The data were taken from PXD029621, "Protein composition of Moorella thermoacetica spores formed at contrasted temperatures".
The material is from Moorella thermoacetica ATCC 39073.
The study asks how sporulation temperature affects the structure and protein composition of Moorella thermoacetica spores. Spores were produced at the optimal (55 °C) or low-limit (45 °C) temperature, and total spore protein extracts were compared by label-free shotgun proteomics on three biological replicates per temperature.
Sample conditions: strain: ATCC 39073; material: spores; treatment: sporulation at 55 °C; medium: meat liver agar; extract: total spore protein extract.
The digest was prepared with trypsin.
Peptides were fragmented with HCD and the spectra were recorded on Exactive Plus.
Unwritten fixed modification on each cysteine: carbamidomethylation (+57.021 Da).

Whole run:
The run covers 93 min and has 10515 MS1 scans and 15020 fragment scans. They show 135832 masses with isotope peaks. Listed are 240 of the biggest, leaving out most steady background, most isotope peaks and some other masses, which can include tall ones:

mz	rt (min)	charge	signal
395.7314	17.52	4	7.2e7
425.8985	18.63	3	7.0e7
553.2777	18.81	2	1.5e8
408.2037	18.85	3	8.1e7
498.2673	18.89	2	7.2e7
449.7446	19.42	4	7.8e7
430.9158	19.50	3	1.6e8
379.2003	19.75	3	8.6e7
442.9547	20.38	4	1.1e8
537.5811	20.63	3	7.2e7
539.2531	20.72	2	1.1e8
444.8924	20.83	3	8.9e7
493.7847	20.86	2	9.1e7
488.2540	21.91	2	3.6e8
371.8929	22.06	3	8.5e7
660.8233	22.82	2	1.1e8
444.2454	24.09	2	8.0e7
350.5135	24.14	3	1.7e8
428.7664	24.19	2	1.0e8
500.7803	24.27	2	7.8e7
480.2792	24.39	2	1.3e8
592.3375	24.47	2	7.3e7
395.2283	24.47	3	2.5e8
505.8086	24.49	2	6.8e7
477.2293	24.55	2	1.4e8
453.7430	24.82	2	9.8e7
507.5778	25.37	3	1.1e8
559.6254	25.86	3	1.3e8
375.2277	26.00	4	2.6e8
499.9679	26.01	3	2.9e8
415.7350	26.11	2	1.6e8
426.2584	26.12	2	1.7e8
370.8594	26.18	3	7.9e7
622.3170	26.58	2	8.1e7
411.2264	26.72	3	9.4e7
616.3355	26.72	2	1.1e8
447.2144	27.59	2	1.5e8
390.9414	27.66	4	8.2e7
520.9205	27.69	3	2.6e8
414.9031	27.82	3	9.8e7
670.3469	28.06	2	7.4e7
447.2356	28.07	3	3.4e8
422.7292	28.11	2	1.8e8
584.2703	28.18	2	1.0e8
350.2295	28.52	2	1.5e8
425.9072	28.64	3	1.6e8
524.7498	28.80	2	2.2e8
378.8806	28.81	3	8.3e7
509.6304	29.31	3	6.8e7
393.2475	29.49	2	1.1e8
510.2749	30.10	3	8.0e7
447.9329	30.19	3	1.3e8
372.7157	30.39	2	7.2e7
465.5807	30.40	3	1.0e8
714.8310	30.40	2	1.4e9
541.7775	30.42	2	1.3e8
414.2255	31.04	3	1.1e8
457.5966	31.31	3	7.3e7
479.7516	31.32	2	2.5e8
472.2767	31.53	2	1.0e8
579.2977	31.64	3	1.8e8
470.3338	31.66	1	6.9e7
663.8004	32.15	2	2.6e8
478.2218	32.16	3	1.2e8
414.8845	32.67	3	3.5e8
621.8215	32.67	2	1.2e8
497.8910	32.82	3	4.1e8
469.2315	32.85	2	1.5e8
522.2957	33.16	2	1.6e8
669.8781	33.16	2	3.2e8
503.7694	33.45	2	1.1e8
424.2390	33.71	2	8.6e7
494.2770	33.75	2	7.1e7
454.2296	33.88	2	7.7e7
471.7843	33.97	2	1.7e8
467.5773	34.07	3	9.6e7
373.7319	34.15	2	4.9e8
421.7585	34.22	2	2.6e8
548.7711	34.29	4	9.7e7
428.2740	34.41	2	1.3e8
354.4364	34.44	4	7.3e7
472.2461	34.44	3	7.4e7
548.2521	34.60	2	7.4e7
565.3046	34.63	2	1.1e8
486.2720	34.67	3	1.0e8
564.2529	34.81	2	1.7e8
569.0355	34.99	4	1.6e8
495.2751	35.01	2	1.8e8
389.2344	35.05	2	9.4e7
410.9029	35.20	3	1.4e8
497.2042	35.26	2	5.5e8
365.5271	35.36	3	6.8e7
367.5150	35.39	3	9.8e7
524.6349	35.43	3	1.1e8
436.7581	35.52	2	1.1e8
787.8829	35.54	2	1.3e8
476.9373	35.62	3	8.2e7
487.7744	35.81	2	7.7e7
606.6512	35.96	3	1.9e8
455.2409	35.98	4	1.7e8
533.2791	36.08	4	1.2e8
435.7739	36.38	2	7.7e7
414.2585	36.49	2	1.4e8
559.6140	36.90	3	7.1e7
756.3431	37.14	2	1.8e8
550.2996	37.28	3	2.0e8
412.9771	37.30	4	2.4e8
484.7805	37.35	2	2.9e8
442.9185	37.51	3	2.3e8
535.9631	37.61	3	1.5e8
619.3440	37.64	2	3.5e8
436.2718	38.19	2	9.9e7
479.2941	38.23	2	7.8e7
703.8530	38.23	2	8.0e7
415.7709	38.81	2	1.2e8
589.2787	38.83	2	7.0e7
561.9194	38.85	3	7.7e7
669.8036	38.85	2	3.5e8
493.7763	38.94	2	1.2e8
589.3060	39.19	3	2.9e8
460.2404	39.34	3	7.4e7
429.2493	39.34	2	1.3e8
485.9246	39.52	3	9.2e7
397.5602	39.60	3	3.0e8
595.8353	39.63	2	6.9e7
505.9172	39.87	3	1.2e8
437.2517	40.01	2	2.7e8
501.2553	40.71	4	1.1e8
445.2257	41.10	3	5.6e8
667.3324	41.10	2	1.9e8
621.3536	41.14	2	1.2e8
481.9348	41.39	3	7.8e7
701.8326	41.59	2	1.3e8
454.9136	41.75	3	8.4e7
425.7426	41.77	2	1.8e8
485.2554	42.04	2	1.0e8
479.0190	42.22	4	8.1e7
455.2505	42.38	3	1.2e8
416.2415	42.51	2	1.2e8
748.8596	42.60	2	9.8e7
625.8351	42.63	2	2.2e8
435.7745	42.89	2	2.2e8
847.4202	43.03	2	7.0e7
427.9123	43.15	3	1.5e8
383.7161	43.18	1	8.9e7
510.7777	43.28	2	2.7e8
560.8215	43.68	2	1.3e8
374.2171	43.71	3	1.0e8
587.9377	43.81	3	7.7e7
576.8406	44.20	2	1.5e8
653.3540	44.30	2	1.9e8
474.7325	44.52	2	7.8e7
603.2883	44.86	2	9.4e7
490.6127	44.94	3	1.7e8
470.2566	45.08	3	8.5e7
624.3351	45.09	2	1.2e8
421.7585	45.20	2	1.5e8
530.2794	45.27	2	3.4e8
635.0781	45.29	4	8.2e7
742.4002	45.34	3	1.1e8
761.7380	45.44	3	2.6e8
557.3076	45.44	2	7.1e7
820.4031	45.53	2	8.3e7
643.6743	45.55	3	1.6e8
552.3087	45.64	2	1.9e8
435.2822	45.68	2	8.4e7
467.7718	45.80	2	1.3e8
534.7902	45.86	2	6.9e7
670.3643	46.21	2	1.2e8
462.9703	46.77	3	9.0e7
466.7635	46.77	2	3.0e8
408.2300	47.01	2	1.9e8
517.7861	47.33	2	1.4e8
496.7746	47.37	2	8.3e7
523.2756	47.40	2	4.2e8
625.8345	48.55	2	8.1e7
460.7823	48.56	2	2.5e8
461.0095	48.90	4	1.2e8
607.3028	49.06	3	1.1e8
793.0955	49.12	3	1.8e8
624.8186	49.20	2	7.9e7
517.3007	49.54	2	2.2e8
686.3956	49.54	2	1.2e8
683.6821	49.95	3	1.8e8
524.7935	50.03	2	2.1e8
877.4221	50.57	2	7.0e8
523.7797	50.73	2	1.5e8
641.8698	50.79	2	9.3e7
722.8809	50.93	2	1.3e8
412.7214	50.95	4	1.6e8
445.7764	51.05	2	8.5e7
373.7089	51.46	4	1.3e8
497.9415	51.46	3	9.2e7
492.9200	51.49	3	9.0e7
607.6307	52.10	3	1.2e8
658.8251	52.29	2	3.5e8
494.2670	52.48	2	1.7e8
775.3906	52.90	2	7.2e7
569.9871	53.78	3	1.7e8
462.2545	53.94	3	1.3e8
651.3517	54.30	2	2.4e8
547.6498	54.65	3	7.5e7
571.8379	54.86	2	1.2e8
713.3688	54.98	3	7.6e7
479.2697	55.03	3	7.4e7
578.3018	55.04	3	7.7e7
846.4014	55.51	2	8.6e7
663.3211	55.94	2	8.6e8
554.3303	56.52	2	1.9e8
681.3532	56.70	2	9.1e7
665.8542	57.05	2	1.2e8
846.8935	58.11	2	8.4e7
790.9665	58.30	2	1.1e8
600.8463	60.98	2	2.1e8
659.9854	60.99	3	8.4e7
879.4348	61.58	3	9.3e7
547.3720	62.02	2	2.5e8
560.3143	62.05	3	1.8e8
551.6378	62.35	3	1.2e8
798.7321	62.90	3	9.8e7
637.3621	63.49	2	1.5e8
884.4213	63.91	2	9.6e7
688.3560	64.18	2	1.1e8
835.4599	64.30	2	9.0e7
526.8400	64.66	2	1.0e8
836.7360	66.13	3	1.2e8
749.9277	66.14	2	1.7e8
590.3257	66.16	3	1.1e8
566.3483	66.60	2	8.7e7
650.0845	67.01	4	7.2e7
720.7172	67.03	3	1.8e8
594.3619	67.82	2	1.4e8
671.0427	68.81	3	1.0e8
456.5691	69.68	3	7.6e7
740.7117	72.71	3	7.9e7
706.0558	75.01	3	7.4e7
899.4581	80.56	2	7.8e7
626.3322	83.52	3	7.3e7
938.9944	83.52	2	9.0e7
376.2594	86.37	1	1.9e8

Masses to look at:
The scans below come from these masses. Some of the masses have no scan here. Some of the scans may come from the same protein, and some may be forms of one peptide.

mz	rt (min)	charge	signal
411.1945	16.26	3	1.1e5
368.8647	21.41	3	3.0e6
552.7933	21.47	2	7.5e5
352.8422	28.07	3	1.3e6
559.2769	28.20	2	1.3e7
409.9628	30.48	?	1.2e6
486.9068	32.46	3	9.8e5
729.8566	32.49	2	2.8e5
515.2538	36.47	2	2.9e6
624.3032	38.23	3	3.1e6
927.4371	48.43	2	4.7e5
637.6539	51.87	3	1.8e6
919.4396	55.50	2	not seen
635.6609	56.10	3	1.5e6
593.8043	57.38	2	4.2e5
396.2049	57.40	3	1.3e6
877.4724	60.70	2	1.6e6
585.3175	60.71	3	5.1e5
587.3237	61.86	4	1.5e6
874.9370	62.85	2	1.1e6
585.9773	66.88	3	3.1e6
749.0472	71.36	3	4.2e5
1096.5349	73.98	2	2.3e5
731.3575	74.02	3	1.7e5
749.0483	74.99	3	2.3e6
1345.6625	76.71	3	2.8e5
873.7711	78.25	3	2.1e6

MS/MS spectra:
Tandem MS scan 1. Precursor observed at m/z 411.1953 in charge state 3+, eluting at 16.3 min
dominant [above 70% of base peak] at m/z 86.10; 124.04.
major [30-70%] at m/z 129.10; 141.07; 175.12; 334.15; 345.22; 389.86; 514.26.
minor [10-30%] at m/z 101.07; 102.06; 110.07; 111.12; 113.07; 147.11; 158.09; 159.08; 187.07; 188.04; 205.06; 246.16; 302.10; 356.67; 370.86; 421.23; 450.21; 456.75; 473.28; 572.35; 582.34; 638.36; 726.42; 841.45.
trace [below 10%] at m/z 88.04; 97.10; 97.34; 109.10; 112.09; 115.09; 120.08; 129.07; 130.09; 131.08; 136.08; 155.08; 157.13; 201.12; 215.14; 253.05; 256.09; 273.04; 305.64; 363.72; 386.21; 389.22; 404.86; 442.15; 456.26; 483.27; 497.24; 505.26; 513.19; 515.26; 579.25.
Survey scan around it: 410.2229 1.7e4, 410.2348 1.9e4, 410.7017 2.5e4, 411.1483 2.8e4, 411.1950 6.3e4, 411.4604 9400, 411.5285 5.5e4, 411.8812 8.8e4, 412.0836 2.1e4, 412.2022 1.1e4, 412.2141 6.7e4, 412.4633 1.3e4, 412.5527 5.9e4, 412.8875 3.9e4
First choice: QEDWQEAVAR
Match probability: 0.90
From: Stage 0 sporulation protein A homolog (Moth_1964, Q2RH27)
Peaks accounted for: 88.04 [imm. D]; 101.07 [a1+]; 102.06 [imm. E]; 112.09 [imm. R-NH3]; 158.09 [y1-NH3+]; 175.12 [y1+]; 246.16 [y2+]; 345.22 [y3+]

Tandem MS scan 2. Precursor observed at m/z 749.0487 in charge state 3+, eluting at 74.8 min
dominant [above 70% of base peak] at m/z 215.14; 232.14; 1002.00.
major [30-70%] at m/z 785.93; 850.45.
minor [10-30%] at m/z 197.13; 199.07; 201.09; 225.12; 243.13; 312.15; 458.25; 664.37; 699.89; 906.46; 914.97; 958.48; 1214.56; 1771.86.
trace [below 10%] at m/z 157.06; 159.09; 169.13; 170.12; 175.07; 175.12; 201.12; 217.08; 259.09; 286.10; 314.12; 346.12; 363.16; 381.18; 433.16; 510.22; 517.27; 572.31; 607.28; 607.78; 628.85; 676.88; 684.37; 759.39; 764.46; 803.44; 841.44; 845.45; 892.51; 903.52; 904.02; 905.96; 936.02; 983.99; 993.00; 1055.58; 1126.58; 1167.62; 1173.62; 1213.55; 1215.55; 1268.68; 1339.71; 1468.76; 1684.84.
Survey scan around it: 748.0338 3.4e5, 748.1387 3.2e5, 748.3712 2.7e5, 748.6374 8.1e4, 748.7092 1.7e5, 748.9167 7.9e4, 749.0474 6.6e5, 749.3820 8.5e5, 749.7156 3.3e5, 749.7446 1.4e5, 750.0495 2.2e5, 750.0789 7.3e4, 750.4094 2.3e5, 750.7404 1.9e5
First choice: EISSEEATAAIIDRIEAVDGR
Match probability: 0.99
From: Glutamyl-tRNA(Gln) amidotransferase subunit A (gatA, Q2RGY4)
Peaks accounted for: 157.06 [int(SS-H2O)]; 175.07 [int(SS)]; 175.12 [y1+]; 199.07 [int(SE-H2O)]; 201.09 [int(EA)]; 201.12 [int(IS)]; 215.14 [a2+]; 217.08 [int(SE)]; 225.12 [b2-H2O+]; 232.14 [y2+]; 243.13 [b2+]; 312.15 [b3-H2O+]; 346.12 [int(SEE)]; 433.16 [int(SSEE)]; 458.25 [y8++]; 517.27 [y5+]; 572.31 [y10++]; 628.85 [y11++]; 664.37 [y12++]; 699.89 [y13++]; 785.93 [y15++]; 841.44 [y16-H2O++]; 850.45 [y16++]; 905.96 [y17-H2O++]; 906.46 [y17-NH3++]; 914.97 [y17++]; 958.48 [y18++]; 993.00 [y19-H2O++]; 1002.00 [y19++]; 1126.58 [y10-NH3+]

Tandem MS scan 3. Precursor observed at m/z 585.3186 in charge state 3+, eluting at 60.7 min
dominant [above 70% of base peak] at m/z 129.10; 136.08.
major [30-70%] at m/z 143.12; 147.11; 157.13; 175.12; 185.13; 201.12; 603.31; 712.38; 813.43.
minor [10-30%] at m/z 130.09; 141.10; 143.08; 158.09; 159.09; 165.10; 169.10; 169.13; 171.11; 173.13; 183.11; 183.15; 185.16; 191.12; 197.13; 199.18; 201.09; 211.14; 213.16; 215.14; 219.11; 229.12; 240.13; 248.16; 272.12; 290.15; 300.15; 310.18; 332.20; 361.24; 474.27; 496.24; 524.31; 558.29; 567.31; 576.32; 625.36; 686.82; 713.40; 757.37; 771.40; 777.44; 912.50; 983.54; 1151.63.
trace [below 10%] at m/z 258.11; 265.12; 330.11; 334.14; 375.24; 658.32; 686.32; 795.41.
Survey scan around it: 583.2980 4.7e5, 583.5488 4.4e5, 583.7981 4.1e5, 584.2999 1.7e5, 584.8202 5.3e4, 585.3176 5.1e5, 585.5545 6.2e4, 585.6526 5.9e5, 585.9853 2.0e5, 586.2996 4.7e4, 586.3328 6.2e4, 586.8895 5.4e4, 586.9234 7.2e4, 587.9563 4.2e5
First choice: LAFAAEPAAVTSTYLTK
Match probability: 0.99
From: Methylated-DNA--protein-cysteine methyltransferase (Moth_1354, Q2RIS2)
Peaks accounted for: 129.10 [y1-H2O+]; 130.09 [y1-NH3+]; 136.08 [imm. Y]; 141.10 [int(PA-CO)]; 143.08 [int(AA)]; 143.12 [int(AV-CO)]; 147.11 [y1+]; 157.13 [a2+]; 169.10 [int(PA)]; 171.11 [int(AV)]; 173.13 [int(VT-CO)]; 183.11 [int(VT-H2O)]; 185.13 [b2+]; 191.12 [int(AF-CO)]; 197.13 [int(LT-H2O)]; 201.09 [int(AE)]; 201.12 [int(VT)]; 215.14 [int(LT)]; 219.11 [int(AF)]; 240.13 [int(PAA)]; 248.16 [y2+]; 265.12 [int(TY)]; 272.12 [int(AAE)]; 290.15 [int(AFA)]; 332.20 [b3+]; 361.24 [y3+]; 474.27 [b5+]; 524.31 [y4+]; 567.31 [y11-H2O++]; 576.32 [y11++]; 603.31 [b6+]; 625.36 [y5+]; 712.38 [y6+]; 771.40 [b8+]; 813.43 [y7+]; 912.50 [y8+]; 983.54 [y9+]; 1151.63 [y11+]

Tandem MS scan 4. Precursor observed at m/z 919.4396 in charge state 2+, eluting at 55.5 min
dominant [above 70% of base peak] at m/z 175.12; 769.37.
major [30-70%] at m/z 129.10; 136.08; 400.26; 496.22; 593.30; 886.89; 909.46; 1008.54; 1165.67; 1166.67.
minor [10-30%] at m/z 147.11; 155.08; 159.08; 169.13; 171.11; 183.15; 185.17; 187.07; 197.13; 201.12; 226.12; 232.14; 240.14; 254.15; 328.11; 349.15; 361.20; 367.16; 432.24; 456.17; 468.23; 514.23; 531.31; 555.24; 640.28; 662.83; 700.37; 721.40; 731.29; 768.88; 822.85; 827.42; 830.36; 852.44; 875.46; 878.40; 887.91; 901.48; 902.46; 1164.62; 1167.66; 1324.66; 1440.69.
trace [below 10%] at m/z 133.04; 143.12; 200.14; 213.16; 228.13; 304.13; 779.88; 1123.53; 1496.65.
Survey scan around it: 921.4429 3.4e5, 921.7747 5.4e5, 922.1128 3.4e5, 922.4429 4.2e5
First choice: [-17.0265]-QPASFCGVVGMKPTYGR
Match probability: 0.99
From: Glutamyl-tRNA(Gln) amidotransferase subunit A (gatA, Q2RGY4)
Peaks accounted for: 133.04 [imm. C(cam)]; 136.08 [imm. Y]; 159.08 [int(AS)]; 175.12 [y1+]; 232.14 [y2+]; 349.15 [b4-H2O+]; 367.16 [b4+]; 496.22 [b5-H2O+]; 514.23 [b5+]; 593.30 [y5+]; 662.83 [y12++]; 721.40 [y6+]; 731.29 [b7+]; 779.88 [y14++]; 830.36 [b8+]; 852.44 [y7+]; 909.46 [y8+]; 1008.54 [y9+]; 1164.62 [y11+]; 1324.66 [y12+]

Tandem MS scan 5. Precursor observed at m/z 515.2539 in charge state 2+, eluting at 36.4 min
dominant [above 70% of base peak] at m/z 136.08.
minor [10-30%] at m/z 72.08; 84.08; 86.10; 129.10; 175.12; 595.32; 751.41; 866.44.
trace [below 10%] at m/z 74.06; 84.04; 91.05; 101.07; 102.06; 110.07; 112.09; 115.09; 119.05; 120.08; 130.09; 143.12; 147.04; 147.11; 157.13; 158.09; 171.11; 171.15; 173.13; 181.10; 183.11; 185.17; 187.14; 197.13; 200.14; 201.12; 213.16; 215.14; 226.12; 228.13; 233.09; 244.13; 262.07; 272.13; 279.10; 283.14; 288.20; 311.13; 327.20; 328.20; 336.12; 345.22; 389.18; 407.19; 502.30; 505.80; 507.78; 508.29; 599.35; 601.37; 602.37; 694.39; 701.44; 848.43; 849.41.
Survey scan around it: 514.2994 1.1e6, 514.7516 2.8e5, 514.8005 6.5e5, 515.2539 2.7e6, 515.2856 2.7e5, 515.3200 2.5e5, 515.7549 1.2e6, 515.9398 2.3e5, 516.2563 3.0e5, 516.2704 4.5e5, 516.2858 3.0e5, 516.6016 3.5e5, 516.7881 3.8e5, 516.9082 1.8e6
First choice: YDGVSYGLR
Match probability: 0.99
From: Glutamyl-tRNA(Gln) amidotransferase subunit A (gatA, Q2RGY4)
Peaks accounted for: 72.08 [imm. V]; 86.10 [imm. L/I]; 112.09 [imm. R-NH3]; 136.08 [imm. Y]; 143.12 [int(GL-CO)]; 158.09 [y1-NH3+]; 171.11 [int(GL)]; 175.12 [y1+]; 226.12 [int(GVS-H2O)]; 244.13 [int(GVS)]; 279.10 [b2+]; 288.20 [y2+]; 328.20 [y3-NH3+]; 336.12 [b3+]; 345.22 [y3+]; 407.19 [int(GVSY)]; 508.29 [y4+]; 595.32 [y5+]; 694.39 [y6+]; 751.41 [y7+]; 848.43 [y8-H2O+]; 849.41 [y8-NH3+]; 866.44 [y8+]

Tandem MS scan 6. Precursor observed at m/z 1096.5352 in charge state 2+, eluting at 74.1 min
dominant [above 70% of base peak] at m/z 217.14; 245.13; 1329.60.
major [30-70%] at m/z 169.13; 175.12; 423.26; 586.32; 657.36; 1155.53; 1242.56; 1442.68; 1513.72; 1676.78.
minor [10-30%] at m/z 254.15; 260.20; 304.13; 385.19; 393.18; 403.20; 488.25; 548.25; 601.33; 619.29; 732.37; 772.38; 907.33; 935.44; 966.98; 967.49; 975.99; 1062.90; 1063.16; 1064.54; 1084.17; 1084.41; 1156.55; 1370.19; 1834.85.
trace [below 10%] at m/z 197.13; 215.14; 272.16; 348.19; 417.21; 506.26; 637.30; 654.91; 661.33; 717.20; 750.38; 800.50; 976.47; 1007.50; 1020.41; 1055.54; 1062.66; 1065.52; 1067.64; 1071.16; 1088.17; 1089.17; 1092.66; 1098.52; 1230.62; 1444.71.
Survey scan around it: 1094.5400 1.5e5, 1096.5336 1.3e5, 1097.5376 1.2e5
First choice: IMLGTYALSSGYYDAYYLK
Match probability: 0.99
From: Glutamyl-tRNA(Gln) amidotransferase subunit A (gatA, Q2RGY4)
Peaks accounted for: 217.14 [a2+]; 245.13 [b2+]; 254.15 [int(LGT-H2O)]; 260.20 [y2+]; 272.16 [int(LGT)]; 348.19 [int(YAL)]; 393.18 [int(GTYA)]; 403.20 [int(MLGT)]; 423.26 [y3+]; 586.32 [y4+]; 657.36 [y5+]; 661.33 [b6-H2O+]; 732.37 [b7-H2O+]; 750.38 [b7+]; 772.38 [y6+]; 935.44 [y7+]; 1155.53 [y9+]; 1242.56 [y10+]; 1329.60 [y11+]; 1442.68 [y12+]; 1513.72 [y13+]; 1676.78 [y14+]; 1834.85 [y16+]

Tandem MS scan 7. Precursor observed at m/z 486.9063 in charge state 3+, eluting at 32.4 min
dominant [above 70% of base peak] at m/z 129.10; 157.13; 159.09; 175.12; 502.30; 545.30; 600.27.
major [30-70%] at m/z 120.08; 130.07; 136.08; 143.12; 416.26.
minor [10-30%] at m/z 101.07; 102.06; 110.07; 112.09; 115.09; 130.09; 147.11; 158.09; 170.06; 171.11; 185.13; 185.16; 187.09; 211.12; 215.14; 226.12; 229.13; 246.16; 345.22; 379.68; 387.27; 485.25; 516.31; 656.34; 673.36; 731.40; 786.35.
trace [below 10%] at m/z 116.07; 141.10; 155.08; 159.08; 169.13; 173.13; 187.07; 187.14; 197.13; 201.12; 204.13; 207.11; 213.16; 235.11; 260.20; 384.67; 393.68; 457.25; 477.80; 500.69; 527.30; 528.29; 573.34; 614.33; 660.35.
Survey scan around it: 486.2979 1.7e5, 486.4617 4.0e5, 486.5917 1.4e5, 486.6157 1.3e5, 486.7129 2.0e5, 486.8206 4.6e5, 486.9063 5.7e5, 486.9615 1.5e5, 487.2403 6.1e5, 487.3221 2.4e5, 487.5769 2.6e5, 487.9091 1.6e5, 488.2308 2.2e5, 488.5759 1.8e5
Against scan 1, this peptide measures about 227.13 Da heavier. Shared peaks include scan 1's y1+, y2+ and y3+.
First choice: ARQEDWQEAVAR
Match probability: 0.99
From: Stage 0 sporulation protein A homolog (Moth_1964, Q2RH27)
Peaks accounted for: 101.07 [imm. Q]; 102.06 [imm. E]; 112.09 [imm. R-NH3]; 158.09 [y1-NH3+]; 159.09 [imm. W]; 175.12 [y1+]; 211.12 [b2-NH3+]; 229.13 [y2-NH3+]; 246.16 [y2+]; 345.22 [y3+]; 384.67 [b6-H2O++]; 393.68 [b6++]; 416.26 [y4+]; 457.25 [a4+]; 485.25 [b4+]; 527.30 [y5-H2O+]; 545.30 [y5+]; 600.27 [b5+]; 656.34 [y6-NH3+]; 673.36 [y6+]; 786.35 [b6+]

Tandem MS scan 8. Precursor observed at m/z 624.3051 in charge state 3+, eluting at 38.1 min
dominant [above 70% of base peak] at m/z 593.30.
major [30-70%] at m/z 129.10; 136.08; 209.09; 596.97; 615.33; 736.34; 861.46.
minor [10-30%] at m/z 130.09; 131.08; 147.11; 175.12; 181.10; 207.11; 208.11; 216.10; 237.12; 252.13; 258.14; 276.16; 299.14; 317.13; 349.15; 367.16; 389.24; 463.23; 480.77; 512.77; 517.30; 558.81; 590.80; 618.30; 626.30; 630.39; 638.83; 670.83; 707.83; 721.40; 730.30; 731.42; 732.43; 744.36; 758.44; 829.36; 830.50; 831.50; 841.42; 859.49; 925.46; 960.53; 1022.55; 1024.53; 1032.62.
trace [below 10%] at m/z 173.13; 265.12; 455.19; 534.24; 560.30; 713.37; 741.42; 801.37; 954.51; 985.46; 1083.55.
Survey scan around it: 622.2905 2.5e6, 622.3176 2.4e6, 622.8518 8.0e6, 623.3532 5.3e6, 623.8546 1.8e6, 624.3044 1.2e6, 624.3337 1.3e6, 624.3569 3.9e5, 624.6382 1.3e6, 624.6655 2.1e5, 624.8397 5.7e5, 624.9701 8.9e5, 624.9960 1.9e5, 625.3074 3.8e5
Against scan 4, this peptide measures about 33.03 Da heavier. The peaks in common include scan 4's y1+, y5+ and y6+.
First choice: QPASFCGVVGM[+15.9949]KPTYGR
Match probability: 0.90
From: Glutamyl-tRNA(Gln) amidotransferase subunit A (gatA, Q2RGY4)
Peaks accounted for: 136.08 [imm. Y]; 175.12 [y1+]; 208.11 [b2-H2O+]; 209.09 [b2-NH3+]; 317.13 [int(CGV)]; 367.16 [b4-NH3+]; 463.23 [y8++]; 480.77 [y9-CH4SO++]; 512.77 [y9++]; 593.30 [y5+]; 618.30 [precursor-H2O+++]; 638.83 [y12-CH4SO++]; 670.83 [y12++]; 721.40 [y6+]; 730.30 [b7-H2O+]; 744.36 [y13++]; 829.36 [b8-H2O+]; 861.46 [y8-CH4SO+]; 925.46 [y8+]; 960.53 [y9-CH4SO+]; 985.46 [b10-H2O+]; 1024.53 [y9+]

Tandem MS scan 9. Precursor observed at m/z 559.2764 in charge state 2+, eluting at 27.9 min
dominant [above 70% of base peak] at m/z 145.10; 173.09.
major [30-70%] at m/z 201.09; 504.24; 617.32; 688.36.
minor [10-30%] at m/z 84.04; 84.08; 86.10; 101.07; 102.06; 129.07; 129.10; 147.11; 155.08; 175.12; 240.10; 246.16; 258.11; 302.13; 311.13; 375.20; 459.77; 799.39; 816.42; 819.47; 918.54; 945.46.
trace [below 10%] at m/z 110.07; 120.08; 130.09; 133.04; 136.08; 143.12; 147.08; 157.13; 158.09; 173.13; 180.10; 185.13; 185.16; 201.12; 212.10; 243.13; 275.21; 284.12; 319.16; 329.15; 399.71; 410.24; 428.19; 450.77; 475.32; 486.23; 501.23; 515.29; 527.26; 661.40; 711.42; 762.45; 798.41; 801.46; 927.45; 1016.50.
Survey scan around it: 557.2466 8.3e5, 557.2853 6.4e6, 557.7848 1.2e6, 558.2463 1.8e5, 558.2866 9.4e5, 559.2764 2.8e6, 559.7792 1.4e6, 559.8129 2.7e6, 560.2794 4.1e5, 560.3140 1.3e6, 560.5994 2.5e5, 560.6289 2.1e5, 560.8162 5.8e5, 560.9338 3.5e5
First choice: TAEQALEEAR
Match probability: 0.99
From: Glutamyl-tRNA(Gln) amidotransferase subunit A (gatA, Q2RGY4)
Peaks accounted for: 84.04 [imm. E-H2O]; 86.10 [imm. L/I]; 101.07 [imm. Q]; 102.06 [imm. E]; 145.10 [a2+]; 155.08 [b2-H2O+]; 157.13 [int(AL-CO)]; 158.09 [y1-NH3+]; 173.09 [b2+]; 175.12 [y1+]; 185.13 [int(AL)]; 201.09 [int(AE)]; 240.10 [int(EQ-H2O)]; 243.13 [int(LE)]; 246.16 [y2+]; 258.11 [int(EQ)]; 284.12 [b3-H2O+]; 302.13 [b3+]; 311.13 [int(AEQ-H2O)]; 329.15 [int(AEQ)]; 375.20 [y3+]; 399.71 [y7-H2O++]; 486.23 [y4-H2O+]; 501.23 [b5+]; 504.24 [y4+]; 617.32 [y5+]; 688.36 [y6+]; 798.41 [y7-H2O+]; 799.39 [y7-NH3+]; 816.42 [y7+]; 927.45 [y8-H2O+]; 945.46 [y8+]; 1016.50 [y9+]

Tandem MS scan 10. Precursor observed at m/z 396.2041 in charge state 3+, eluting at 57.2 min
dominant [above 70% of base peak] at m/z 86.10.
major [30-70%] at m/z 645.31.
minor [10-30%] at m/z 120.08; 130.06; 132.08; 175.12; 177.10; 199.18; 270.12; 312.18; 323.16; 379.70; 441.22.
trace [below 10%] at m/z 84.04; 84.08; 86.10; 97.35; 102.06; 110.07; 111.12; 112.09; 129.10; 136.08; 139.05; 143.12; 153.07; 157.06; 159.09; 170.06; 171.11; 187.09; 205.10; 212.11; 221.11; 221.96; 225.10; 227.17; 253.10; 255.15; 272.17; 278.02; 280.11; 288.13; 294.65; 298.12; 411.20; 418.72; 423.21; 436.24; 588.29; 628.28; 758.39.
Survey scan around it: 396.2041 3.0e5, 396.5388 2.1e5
First choice: EWLLGFEHR
Match probability: 0.99
From: Methylated-DNA--protein-cysteine methyltransferase (Moth_1354, Q2RIS2)
Peaks accounted for: 84.04 [imm. E-H2O]; 86.10 [imm. L/I]; 102.06 [a1+]; 110.07 [imm. H]; 112.09 [imm. R-NH3]; 120.08 [imm. F]; 143.12 [int(LG-CO)]; 159.09 [imm. W]; 171.11 [int(LG)]; 175.12 [y1+]; 177.10 [int(GF-CO)]; 199.18 [int(LL-CO)]; 205.10 [int(GF)]; 212.11 [y3-H2O++]; 221.11 [y3++]; 227.17 [int(LL)]; 288.13 [a2+]; 294.65 [y4++]; 298.12 [b2-H2O+]; 312.18 [y2+]; 323.16 [y5++]; 379.70 [y6++]; 411.20 [b3-H2O+]; 423.21 [y3-H2O+]; 436.24 [y7++]; 441.22 [y3+]; 588.29 [y4+]; 628.28 [y5-NH3+]; 645.31 [y5+]; 758.39 [y6+]

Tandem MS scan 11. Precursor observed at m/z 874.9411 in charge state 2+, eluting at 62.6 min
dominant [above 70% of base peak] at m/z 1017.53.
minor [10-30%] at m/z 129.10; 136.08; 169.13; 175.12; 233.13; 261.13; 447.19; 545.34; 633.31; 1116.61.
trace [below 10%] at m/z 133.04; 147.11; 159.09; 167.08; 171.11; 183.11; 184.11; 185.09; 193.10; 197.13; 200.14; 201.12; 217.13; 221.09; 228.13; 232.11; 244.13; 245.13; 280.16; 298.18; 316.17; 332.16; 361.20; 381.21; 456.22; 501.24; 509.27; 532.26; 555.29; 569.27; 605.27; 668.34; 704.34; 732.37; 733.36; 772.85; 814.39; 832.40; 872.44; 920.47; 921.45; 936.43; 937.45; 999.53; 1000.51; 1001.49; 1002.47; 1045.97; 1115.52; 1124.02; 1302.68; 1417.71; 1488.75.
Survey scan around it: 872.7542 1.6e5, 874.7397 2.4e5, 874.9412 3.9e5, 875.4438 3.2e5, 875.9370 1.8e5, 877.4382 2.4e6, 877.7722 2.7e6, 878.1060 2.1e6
First choice: M[+15.9949]LADWVPPYDATVVR
Match probability: 0.99
From: Glutamyl-tRNA(Gln) amidotransferase subunit A (gatA, Q2RGY4)
Peaks accounted for: 136.08 [imm. Y]; 159.09 [imm. W]; 175.12 [y1+]; 183.11 [int(TV-H2O)]; 197.13 [b2-CH4SO+]; 201.12 [int(TV)]; 233.13 [a2+]; 261.13 [b2+]; 332.16 [b3+]; 447.19 [b4+]; 509.27 [y9++]; 545.34 [y5+]; 569.27 [b5-CH4SO+]; 668.34 [b6-CH4SO+]; 920.47 [y8+]; 999.53 [y9-H2O+]; 1000.51 [y9-NH3+]; 1017.53 [y9+]; 1116.61 [y10+]; 1302.68 [y11+]; 1417.71 [y12+]; 1488.75 [y13+]
Probable second peptide in the scan: QMPFAGTVPSPVTENEGM[+15.9949]VTGNWR, 3+, precursor 874.41. Ions: 361.20 [y2+]; 532.26 [y4+]; 633.31 [y5+]; 832.40 [b8+]; 936.43 [y8+]

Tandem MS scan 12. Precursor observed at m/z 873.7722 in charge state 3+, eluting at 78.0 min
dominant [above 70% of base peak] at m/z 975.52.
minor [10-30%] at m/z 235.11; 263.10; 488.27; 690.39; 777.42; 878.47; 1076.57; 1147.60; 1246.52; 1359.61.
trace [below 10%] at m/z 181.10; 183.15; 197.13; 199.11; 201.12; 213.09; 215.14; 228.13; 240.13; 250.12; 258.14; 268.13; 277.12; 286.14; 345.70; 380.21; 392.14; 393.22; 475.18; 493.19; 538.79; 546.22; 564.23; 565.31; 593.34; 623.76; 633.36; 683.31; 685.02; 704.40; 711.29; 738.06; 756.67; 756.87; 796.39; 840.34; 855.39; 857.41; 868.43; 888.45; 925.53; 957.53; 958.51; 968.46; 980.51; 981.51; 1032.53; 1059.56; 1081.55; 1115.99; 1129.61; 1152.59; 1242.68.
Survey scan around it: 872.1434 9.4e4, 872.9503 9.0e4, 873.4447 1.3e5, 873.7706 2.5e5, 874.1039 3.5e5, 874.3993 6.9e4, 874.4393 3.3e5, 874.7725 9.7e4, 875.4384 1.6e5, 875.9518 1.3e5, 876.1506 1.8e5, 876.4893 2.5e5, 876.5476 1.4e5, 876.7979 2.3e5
First choice: DFETAFEKYDLLATPTSPTVAFR
Match probability: 0.99
From: Glutamyl-tRNA(Gln) amidotransferase subunit A (gatA, Q2RGY4)
Peaks accounted for: 181.10 [int(TP-H2O)]; 199.11 [int(TP)]; 201.12 [int(TV)]; 235.11 [a2+]; 240.13 [int(EK-H2O)]; 258.14 [int(EK)]; 263.10 [b2+]; 268.13 [int(PTS-H2O)]; 277.12 [int(FE)]; 286.14 [int(PTS)]; 345.70 [y6++]; 380.21 [y7-H2O++]; 392.14 [b3+]; 393.22 [y3+]; 475.18 [b4-H2O+]; 488.27 [y9++]; 493.19 [b4+]; 538.79 [y10++]; 546.22 [b5-H2O+]; 564.23 [b5+]; 565.31 [y11-H2O++]; 593.34 [y5+]; 623.76 [b10++]; 683.31 [a6+]; 690.39 [y6+]; 711.29 [b6+]; 777.42 [y7+]; 840.34 [b7+]; 878.47 [y8+]; 975.52 [y9+]; 1076.57 [y10+]; 1129.61 [y11-H2O+]; 1147.60 [y11+]; 1242.68 [y12-H2O+]; 1246.52 [b10+]; 1359.61 [b11+]

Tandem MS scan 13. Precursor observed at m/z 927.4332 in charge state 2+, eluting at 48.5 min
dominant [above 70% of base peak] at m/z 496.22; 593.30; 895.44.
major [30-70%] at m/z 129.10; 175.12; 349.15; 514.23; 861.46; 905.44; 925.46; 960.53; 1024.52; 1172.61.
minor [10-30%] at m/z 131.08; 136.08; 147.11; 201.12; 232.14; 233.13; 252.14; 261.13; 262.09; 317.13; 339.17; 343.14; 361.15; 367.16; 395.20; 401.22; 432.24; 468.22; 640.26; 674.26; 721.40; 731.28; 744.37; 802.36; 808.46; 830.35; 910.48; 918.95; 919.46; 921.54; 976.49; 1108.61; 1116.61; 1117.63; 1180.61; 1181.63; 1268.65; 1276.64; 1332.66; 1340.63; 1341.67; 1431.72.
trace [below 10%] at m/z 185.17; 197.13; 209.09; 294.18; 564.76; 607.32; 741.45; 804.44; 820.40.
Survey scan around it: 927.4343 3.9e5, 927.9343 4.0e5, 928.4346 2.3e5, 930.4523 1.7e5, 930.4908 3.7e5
Compared with scan 4, the neutral mass is about 15.99 Da heavier. Recurring here: that scan's b4+, b5+, b7+, b8+, y1+, y2+, y5+ and y6+. Shifted by that mass: that scan's y8+ to 925.46, y9+ to 1024.52, y11+ to 1180.61, y12+ to 1340.63.
First choice: [-17.0265]-QPASFCGVVGM[+15.9949]KPTYGR
Match probability: 0.99
From: Glutamyl-tRNA(Gln) amidotransferase subunit A (gatA, Q2RGY4)
Peaks accounted for: 136.08 [imm. Y]; 175.12 [y1+]; 209.09 [b2+]; 232.14 [y2+]; 252.14 [a3+]; 317.13 [int(CGV)]; 339.17 [a4+]; 349.15 [b4-H2O+]; 367.16 [b4+]; 395.20 [y3+]; 496.22 [b5-H2O+]; 514.23 [b5+]; 593.30 [y5+]; 674.26 [b6+]; 721.40 [y6+]; 731.28 [b7+]; 744.37 [y13++]; 830.35 [b8+]; 861.46 [y8-CH4SO+]; 895.44 [precursor-CH4SO++]; 925.46 [y8+]; 960.53 [y9-CH4SO+]; 1024.52 [y9+]; 1116.61 [y11-CH4SO+]; 1180.61 [y11+]; 1276.64 [y12-CH4SO+]; 1340.63 [y12+]

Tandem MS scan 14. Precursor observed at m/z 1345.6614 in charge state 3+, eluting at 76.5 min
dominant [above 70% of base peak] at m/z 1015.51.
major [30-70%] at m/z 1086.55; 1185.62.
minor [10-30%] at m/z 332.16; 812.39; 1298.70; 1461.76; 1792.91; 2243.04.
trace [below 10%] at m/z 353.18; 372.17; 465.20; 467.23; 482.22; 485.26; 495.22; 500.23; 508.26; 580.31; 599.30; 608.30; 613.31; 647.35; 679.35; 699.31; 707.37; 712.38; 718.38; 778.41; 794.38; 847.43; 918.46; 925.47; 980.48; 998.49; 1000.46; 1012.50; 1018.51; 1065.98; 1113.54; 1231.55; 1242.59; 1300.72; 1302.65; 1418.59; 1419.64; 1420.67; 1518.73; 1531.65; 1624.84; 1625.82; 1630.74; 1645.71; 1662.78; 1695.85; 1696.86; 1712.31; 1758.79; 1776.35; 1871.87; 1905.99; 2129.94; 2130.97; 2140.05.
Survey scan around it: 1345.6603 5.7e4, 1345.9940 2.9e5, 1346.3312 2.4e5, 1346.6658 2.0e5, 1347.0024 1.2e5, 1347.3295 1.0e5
First choice: LEELGAVCEETSLPHTEYALPAYYLVAPAEASSNLAR
Match probability: 0.99
From: Glutamyl-tRNA(Gln) amidotransferase subunit A (gatA, Q2RGY4)
Peaks accounted for: 332.16 [int(PAY)]; 372.17 [b3+]; 465.20 [int(PHTE)]; 485.26 [b4+]; 495.22 [int(PAYY)]; 508.26 [y10++]; 608.30 [int(PAYYL)]; 613.31 [b6+]; 647.35 [y6+]; 699.31 [int(PHTEYA)]; 707.37 [int(PAYYLV)]; 712.38 [b7+]; 718.38 [y7+]; 847.43 [y8+]; 918.46 [y9+]; 998.49 [y10-NH3+]; 1015.51 [y10+]; 1086.55 [y11+]; 1185.62 [y12+]; 1231.55 [b11+]; 1298.70 [y13+]; 1302.65 [y24++]; 1461.76 [y14+]; 1624.84 [y15+]; 1695.85 [y16+]; 1696.86 [y16+ isotope]; 1792.91 [y17+]; 1905.99 [y18+]; 2129.94 [b19+]; 2243.04 [b20+]

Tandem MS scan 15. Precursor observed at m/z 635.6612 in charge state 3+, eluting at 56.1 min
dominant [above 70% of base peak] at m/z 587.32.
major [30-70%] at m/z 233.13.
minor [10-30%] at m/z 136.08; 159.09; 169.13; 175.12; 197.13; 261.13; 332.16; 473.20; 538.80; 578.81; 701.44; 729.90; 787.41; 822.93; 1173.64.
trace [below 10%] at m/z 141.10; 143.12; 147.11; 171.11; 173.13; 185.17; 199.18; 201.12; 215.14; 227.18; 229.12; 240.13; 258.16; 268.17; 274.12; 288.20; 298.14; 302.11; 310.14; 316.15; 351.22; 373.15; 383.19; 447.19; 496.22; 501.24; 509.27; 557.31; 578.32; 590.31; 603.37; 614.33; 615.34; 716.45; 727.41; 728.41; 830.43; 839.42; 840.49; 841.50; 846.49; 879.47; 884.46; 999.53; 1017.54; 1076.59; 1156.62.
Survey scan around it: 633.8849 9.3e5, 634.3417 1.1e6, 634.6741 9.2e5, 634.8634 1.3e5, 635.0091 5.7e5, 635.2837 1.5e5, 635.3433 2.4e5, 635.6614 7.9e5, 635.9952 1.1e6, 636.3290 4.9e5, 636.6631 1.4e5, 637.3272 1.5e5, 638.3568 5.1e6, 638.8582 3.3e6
Compared with scan 11, this peptide measures about 156.09 Da heavier. Recurring here: that scan's b2+, b3+, b4+ and y1+. Moved by the same mass, divided by the ion's charge: scan 11's y5+ to 701.44 (y6+ here), y8+ to 1076.59 (y9+ here), y9+ to 1173.64 (y10+ here), y9++ to 587.32 (y10++ here).
First choice: M[+15.9949]LADWVPPYDATVVRR
Match probability: 0.99
From: Glutamyl-tRNA(Gln) amidotransferase subunit A (gatA, Q2RGY4)
Peaks accounted for: 136.08 [imm. Y]; 159.09 [imm. W]; 173.13 [int(TV-CO)]; 175.12 [y1+]; 197.13 [b2-CH4SO+]; 201.12 [int(TV)]; 233.13 [a2+]; 261.13 [b2+]; 268.17 [b3-CH4SO+]; 274.12 [int(DW-CO)]; 302.11 [int(DW)]; 332.16 [b3+]; 351.22 [y6++]; 373.15 [int(ADW)]; 383.19 [b4-CH4SO+]; 447.19 [b4+]; 473.20 [int(PPYD)]; 538.80 [y9++]; 578.32 [y10-H2O++]; 578.81 [y10-NH3++]; 587.32 [y10++]; 701.44 [y6+]; 729.90 [y12++]; 787.41 [y13++]; 822.93 [y14++]; 879.47 [y15++]; 1076.59 [y9+]; 1156.62 [y10-NH3+]; 1173.64 [y10+]
Probable second peptide in the scan: VDTLIIIPNDR, 2+, precursor 634.86. Ions: 316.15 [b3+]; 501.24 [y4+]; 614.33 [y5+]; 727.41 [y6+]; 840.49 [y7+]

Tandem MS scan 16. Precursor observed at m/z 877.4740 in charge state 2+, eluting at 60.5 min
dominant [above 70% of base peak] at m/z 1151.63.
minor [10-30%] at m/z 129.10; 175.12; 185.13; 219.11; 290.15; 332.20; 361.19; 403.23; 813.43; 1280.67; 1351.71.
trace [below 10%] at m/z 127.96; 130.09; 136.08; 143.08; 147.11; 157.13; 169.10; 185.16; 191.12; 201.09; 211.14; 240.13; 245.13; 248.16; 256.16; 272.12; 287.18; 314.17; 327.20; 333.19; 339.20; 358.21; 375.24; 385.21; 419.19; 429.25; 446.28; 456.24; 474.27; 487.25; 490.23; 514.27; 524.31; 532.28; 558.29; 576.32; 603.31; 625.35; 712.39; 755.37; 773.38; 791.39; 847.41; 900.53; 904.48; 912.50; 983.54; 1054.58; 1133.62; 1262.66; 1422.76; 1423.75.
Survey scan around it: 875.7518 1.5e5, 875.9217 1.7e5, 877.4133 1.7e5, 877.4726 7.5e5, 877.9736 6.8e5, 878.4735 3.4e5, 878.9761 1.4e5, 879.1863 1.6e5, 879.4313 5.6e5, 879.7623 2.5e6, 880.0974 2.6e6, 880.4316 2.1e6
Same neutral mass as scan 3, at another charge and at about the same time. Recurring here: scan 3's y4+, y5+, y6+, y7+, y8+, y9+, y11+ and y11++.
First choice: LAFAAEPAAVTSTYLTK
Match probability: 0.99
From: Methylated-DNA--protein-cysteine methyltransferase (Moth_1354, Q2RIS2)
Peaks accounted for: 129.10 [y1-H2O+]; 130.09 [y1-NH3+]; 136.08 [imm. Y]; 143.08 [int(AA)]; 147.11 [y1+]; 157.13 [a2+]; 169.10 [int(PA)]; 185.13 [b2+]; 191.12 [int(AF-CO)]; 201.09 [int(AE)]; 219.11 [int(AF)]; 240.13 [int(PAA)]; 248.16 [y2+]; 272.12 [int(AAE)]; 290.15 [int(AFA)]; 332.20 [b3+]; 339.20 [int(PAAV)]; 361.19 [int(AFAA)]; 375.24 [a4+]; 403.23 [b4+]; 419.19 [int(FAAE)]; 446.28 [a5+]; 474.27 [b5+]; 524.31 [y4+]; 576.32 [y11++]; 603.31 [b6+]; 625.35 [y5+]; 712.39 [y6+]; 813.43 [y7+]; 912.50 [y8+]; 983.54 [y9+]; 1054.58 [y10+]; 1133.62 [y11-H2O+]; 1151.63 [y11+]; 1262.66 [y12-H2O+]; 1280.67 [y12+]; 1351.71 [y13+]; 1422.76 [y14+]

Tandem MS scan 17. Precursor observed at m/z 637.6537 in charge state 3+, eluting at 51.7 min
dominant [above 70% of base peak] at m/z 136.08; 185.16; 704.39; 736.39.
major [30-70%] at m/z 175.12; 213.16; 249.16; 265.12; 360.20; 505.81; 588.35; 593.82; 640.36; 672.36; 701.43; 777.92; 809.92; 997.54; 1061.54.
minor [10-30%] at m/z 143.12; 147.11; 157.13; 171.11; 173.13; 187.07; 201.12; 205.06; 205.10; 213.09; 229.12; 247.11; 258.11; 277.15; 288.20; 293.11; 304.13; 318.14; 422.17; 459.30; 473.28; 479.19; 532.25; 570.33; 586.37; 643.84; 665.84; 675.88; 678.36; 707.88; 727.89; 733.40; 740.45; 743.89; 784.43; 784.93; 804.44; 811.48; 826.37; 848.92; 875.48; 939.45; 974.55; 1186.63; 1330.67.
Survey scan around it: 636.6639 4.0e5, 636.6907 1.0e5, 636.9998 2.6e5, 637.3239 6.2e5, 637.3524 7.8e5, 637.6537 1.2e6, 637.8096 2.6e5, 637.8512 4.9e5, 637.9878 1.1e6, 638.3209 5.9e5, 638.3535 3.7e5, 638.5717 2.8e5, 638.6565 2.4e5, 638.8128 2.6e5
First choice: EYFGAGM[+15.9949]EPEVAAIVRR
Match probability: 0.99
From: Glutamyl-tRNA(Gln) amidotransferase subunit A (gatA, Q2RGY4)
Peaks accounted for: 136.08 [imm. Y]; 175.12 [y1+]; 265.12 [a2+]; 293.11 [b2+]; 422.17 [b3-H2O+]; 479.19 [b4-H2O+]; 505.81 [y9++]; 570.33 [y10++]; 640.36 [y12-CH4SO++]; 643.84 [y11++]; 672.36 [y12++]; 675.88 [y13-CH4SO++]; 704.39 [y14-CH4SO++]; 707.88 [y13++]; 736.39 [y14++]; 777.92 [y15-CH4SO++]; 809.92 [y15++]

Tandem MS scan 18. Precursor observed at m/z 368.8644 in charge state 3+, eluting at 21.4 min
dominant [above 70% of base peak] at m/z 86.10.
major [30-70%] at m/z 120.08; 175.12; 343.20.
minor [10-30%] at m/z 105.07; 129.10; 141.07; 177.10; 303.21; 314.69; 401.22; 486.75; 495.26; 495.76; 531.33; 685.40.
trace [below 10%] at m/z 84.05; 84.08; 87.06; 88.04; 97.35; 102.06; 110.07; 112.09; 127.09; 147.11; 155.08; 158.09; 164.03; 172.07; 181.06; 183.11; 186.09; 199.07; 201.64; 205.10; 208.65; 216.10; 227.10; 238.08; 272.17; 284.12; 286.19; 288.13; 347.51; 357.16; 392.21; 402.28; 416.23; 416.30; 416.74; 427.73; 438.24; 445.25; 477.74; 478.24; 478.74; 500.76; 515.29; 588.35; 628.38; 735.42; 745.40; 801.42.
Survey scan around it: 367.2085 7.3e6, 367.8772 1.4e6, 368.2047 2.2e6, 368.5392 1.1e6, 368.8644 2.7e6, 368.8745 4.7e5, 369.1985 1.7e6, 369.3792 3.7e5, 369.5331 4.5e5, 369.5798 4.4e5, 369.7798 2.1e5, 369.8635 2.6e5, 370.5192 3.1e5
First choice: SQGFGPEVKR
Match probability: 0.99
From: Glutamyl-tRNA(Gln) amidotransferase subunit A (gatA, Q2RGY4)
Peaks accounted for: 84.05 [imm. E-H2O]; 84.08 [imm. K-NH3]; 102.06 [imm. E]; 112.09 [imm. R-NH3]; 120.08 [imm. F]; 158.09 [y1-NH3+]; 175.12 [y1+]; 199.07 [b2-NH3+]; 201.64 [y3++]; 216.10 [b2+]; 284.12 [int(GPE)]; 286.19 [y2-NH3+]; 303.21 [y2+]; 314.69 [y5++]; 343.20 [y6++]; 402.28 [y3+]; 416.74 [y7++]; 445.25 [y8++]; 500.76 [y9-NH3++]; 531.33 [y4+]; 628.38 [y5+]; 685.40 [y6+]

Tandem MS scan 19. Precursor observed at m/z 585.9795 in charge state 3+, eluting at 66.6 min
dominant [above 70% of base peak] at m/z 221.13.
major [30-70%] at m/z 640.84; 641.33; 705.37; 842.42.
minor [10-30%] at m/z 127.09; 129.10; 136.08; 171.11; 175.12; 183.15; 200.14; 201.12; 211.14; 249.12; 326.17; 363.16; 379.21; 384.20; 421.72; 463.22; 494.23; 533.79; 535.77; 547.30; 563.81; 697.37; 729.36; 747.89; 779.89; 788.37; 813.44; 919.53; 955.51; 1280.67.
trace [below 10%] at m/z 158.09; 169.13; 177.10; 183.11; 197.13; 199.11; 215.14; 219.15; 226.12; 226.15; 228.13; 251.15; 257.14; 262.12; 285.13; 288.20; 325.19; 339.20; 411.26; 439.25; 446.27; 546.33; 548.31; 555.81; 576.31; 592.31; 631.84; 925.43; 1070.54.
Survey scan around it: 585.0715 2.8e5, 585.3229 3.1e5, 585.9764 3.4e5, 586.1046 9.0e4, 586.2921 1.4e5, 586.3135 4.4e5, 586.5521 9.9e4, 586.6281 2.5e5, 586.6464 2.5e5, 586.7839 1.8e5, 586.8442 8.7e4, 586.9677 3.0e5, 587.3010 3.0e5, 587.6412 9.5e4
First choice: TFNLPLDLHGTPFQR
Match probability: 0.99
From: Methylated-DNA--protein-cysteine methyltransferase (Moth_1354, Q2RIS2)
Peaks accounted for: 158.09 [y1-NH3+]; 175.12 [y1+]; 221.13 [a2+]; 249.12 [b2+]; 325.19 [int(NLP)]; 326.17 [int(PLD)]; 363.16 [b3+]; 421.72 [y7++]; 439.25 [int(LPLD)]; 535.77 [y9++]; 547.30 [y4+]; 576.31 [int(PLDLH)]; 592.31 [y10++]; 631.84 [y11-H2O++]; 640.84 [y11++]; 705.37 [y6+]; 842.42 [y7+]; 955.51 [y8+]; 1070.54 [y9+]; 1280.67 [y11+]

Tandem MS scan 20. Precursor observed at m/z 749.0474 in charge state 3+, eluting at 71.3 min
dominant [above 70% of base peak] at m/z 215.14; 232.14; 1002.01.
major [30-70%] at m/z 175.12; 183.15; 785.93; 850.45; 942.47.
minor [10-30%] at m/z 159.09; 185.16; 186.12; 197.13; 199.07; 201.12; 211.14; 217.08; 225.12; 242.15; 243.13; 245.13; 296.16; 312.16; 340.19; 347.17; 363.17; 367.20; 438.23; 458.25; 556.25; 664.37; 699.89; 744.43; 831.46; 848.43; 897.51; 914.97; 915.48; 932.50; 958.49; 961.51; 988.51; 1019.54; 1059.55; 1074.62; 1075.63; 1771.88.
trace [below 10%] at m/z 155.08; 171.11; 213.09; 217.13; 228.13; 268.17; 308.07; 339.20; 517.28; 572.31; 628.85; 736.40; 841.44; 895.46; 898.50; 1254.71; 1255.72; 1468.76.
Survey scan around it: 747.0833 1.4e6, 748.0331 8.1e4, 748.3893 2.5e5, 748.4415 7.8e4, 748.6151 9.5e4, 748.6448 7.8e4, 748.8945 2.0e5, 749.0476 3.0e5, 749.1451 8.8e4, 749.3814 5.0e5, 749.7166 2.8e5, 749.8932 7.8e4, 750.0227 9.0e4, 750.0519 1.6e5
The same precursor as scan 2, but 3 min earlier. Shared peaks include scan 2's y11++, y12++, y13++, y15++, y16++, y17++, y18++ and y19++.
First choice: EISSEEATAAIIDRIEAVDGR
Match probability: 0.99
From: Glutamyl-tRNA(Gln) amidotransferase subunit A (gatA, Q2RGY4)
Peaks accounted for: 171.11 [int(AV)]; 175.12 [y1+]; 199.07 [int(SE-H2O)]; 201.12 [int(IS)]; 215.14 [a2+]; 217.08 [int(SE)]; 225.12 [b2-H2O+]; 232.14 [y2+]; 243.13 [b2+]; 312.16 [b3-H2O+]; 347.17 [y3+]; 458.25 [y8++]; 517.28 [y5+]; 572.31 [y10++]; 628.85 [y11++]; 664.37 [y12++]; 699.89 [y13++]; 785.93 [y15++]; 841.44 [y16-H2O++]; 850.45 [y16++]; 914.97 [y17++]; 915.48 [y17++ isotope]; 958.49 [y18++]; 1002.01 [y19++]

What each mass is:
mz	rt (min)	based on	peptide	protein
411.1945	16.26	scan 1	QEDWQEAVAR	Stage 0 sporulation protein A homolog (Q2RH27)
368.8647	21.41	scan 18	SQGFGPEVKR	gatA
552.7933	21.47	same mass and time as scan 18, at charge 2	SQGFGPEVKR	gatA
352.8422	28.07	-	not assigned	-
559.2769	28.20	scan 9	TAEQALEEAR	gatA
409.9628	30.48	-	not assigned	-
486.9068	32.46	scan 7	ARQEDWQEAVAR	Stage 0 sporulation protein A homolog (Q2RH27)
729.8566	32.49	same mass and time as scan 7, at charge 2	ARQEDWQEAVAR	Stage 0 sporulation protein A homolog (Q2RH27)
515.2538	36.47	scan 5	YDGVSYGLR	gatA
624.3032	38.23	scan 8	QPASFCGVVGM[+15.9949]KPTYGR	gatA
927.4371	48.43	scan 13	[-17.0265]-QPASFCGVVGM[+15.9949]KPTYGR	gatA
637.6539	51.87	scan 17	EYFGAGM[+15.9949]EPEVAAIVRR	gatA
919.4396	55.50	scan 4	[-17.0265]-QPASFCGVVGMKPTYGR	gatA
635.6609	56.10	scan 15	M[+15.9949]LADWVPPYDATVVRR	gatA
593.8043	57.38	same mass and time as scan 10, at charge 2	EWLLGFEHR	Methylated-DNA--protein-cysteine methyltransferase (Q2RIS2)
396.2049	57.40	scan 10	EWLLGFEHR	Methylated-DNA--protein-cysteine methyltransferase (Q2RIS2)
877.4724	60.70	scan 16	LAFAAEPAAVTSTYLTK	Methylated-DNA--protein-cysteine methyltransferase (Q2RIS2)
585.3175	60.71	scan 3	LAFAAEPAAVTSTYLTK	Methylated-DNA--protein-cysteine methyltransferase (Q2RIS2)
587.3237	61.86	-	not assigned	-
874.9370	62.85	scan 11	M[+15.9949]LADWVPPYDATVVR	gatA
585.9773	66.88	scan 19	TFNLPLDLHGTPFQR	Methylated-DNA--protein-cysteine methyltransferase (Q2RIS2)
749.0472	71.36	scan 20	EISSEEATAAIIDRIEAVDGR	gatA
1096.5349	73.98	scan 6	IMLGTYALSSGYYDAYYLK	gatA
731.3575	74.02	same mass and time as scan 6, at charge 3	IMLGTYALSSGYYDAYYLK	gatA
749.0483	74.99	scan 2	EISSEEATAAIIDRIEAVDGR	gatA
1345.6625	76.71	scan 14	LEELGAVCEETSLPHTEYALPAYYLVAPAEASSNLAR	gatA
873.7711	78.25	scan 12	DFETAFEKYDLLATPTSPTVAFR	gatA

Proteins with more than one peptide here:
- Scans 1 and 7: 2 peptides of Stage 0 sporulation protein A homolog (Moth_1964, Q2RH27). These scans cover residues 122-133 of its 255 residues.
- Scans 2, 4, 5, 6, 8, 9, 11, 12, 13, 14, 15, 17, 18 and 20: 11 peptides of Glutamyl-tRNA(Gln) amidotransferase subunit A (gatA, Q2RGY4). These scans cover residues 19-39, 47-56, 95-110, 181-197, 266-282, 287-332, 347-356, 358-376 and 387-409 of its 487 residues.
- Scans 3, 10, 16 and 19: 3 peptides of Methylated-DNA--protein-cysteine methyltransferase (Moth_1354, Q2RIS2). These scans cover residues 30-46, 79-93 and 162-170 of its 178 residues.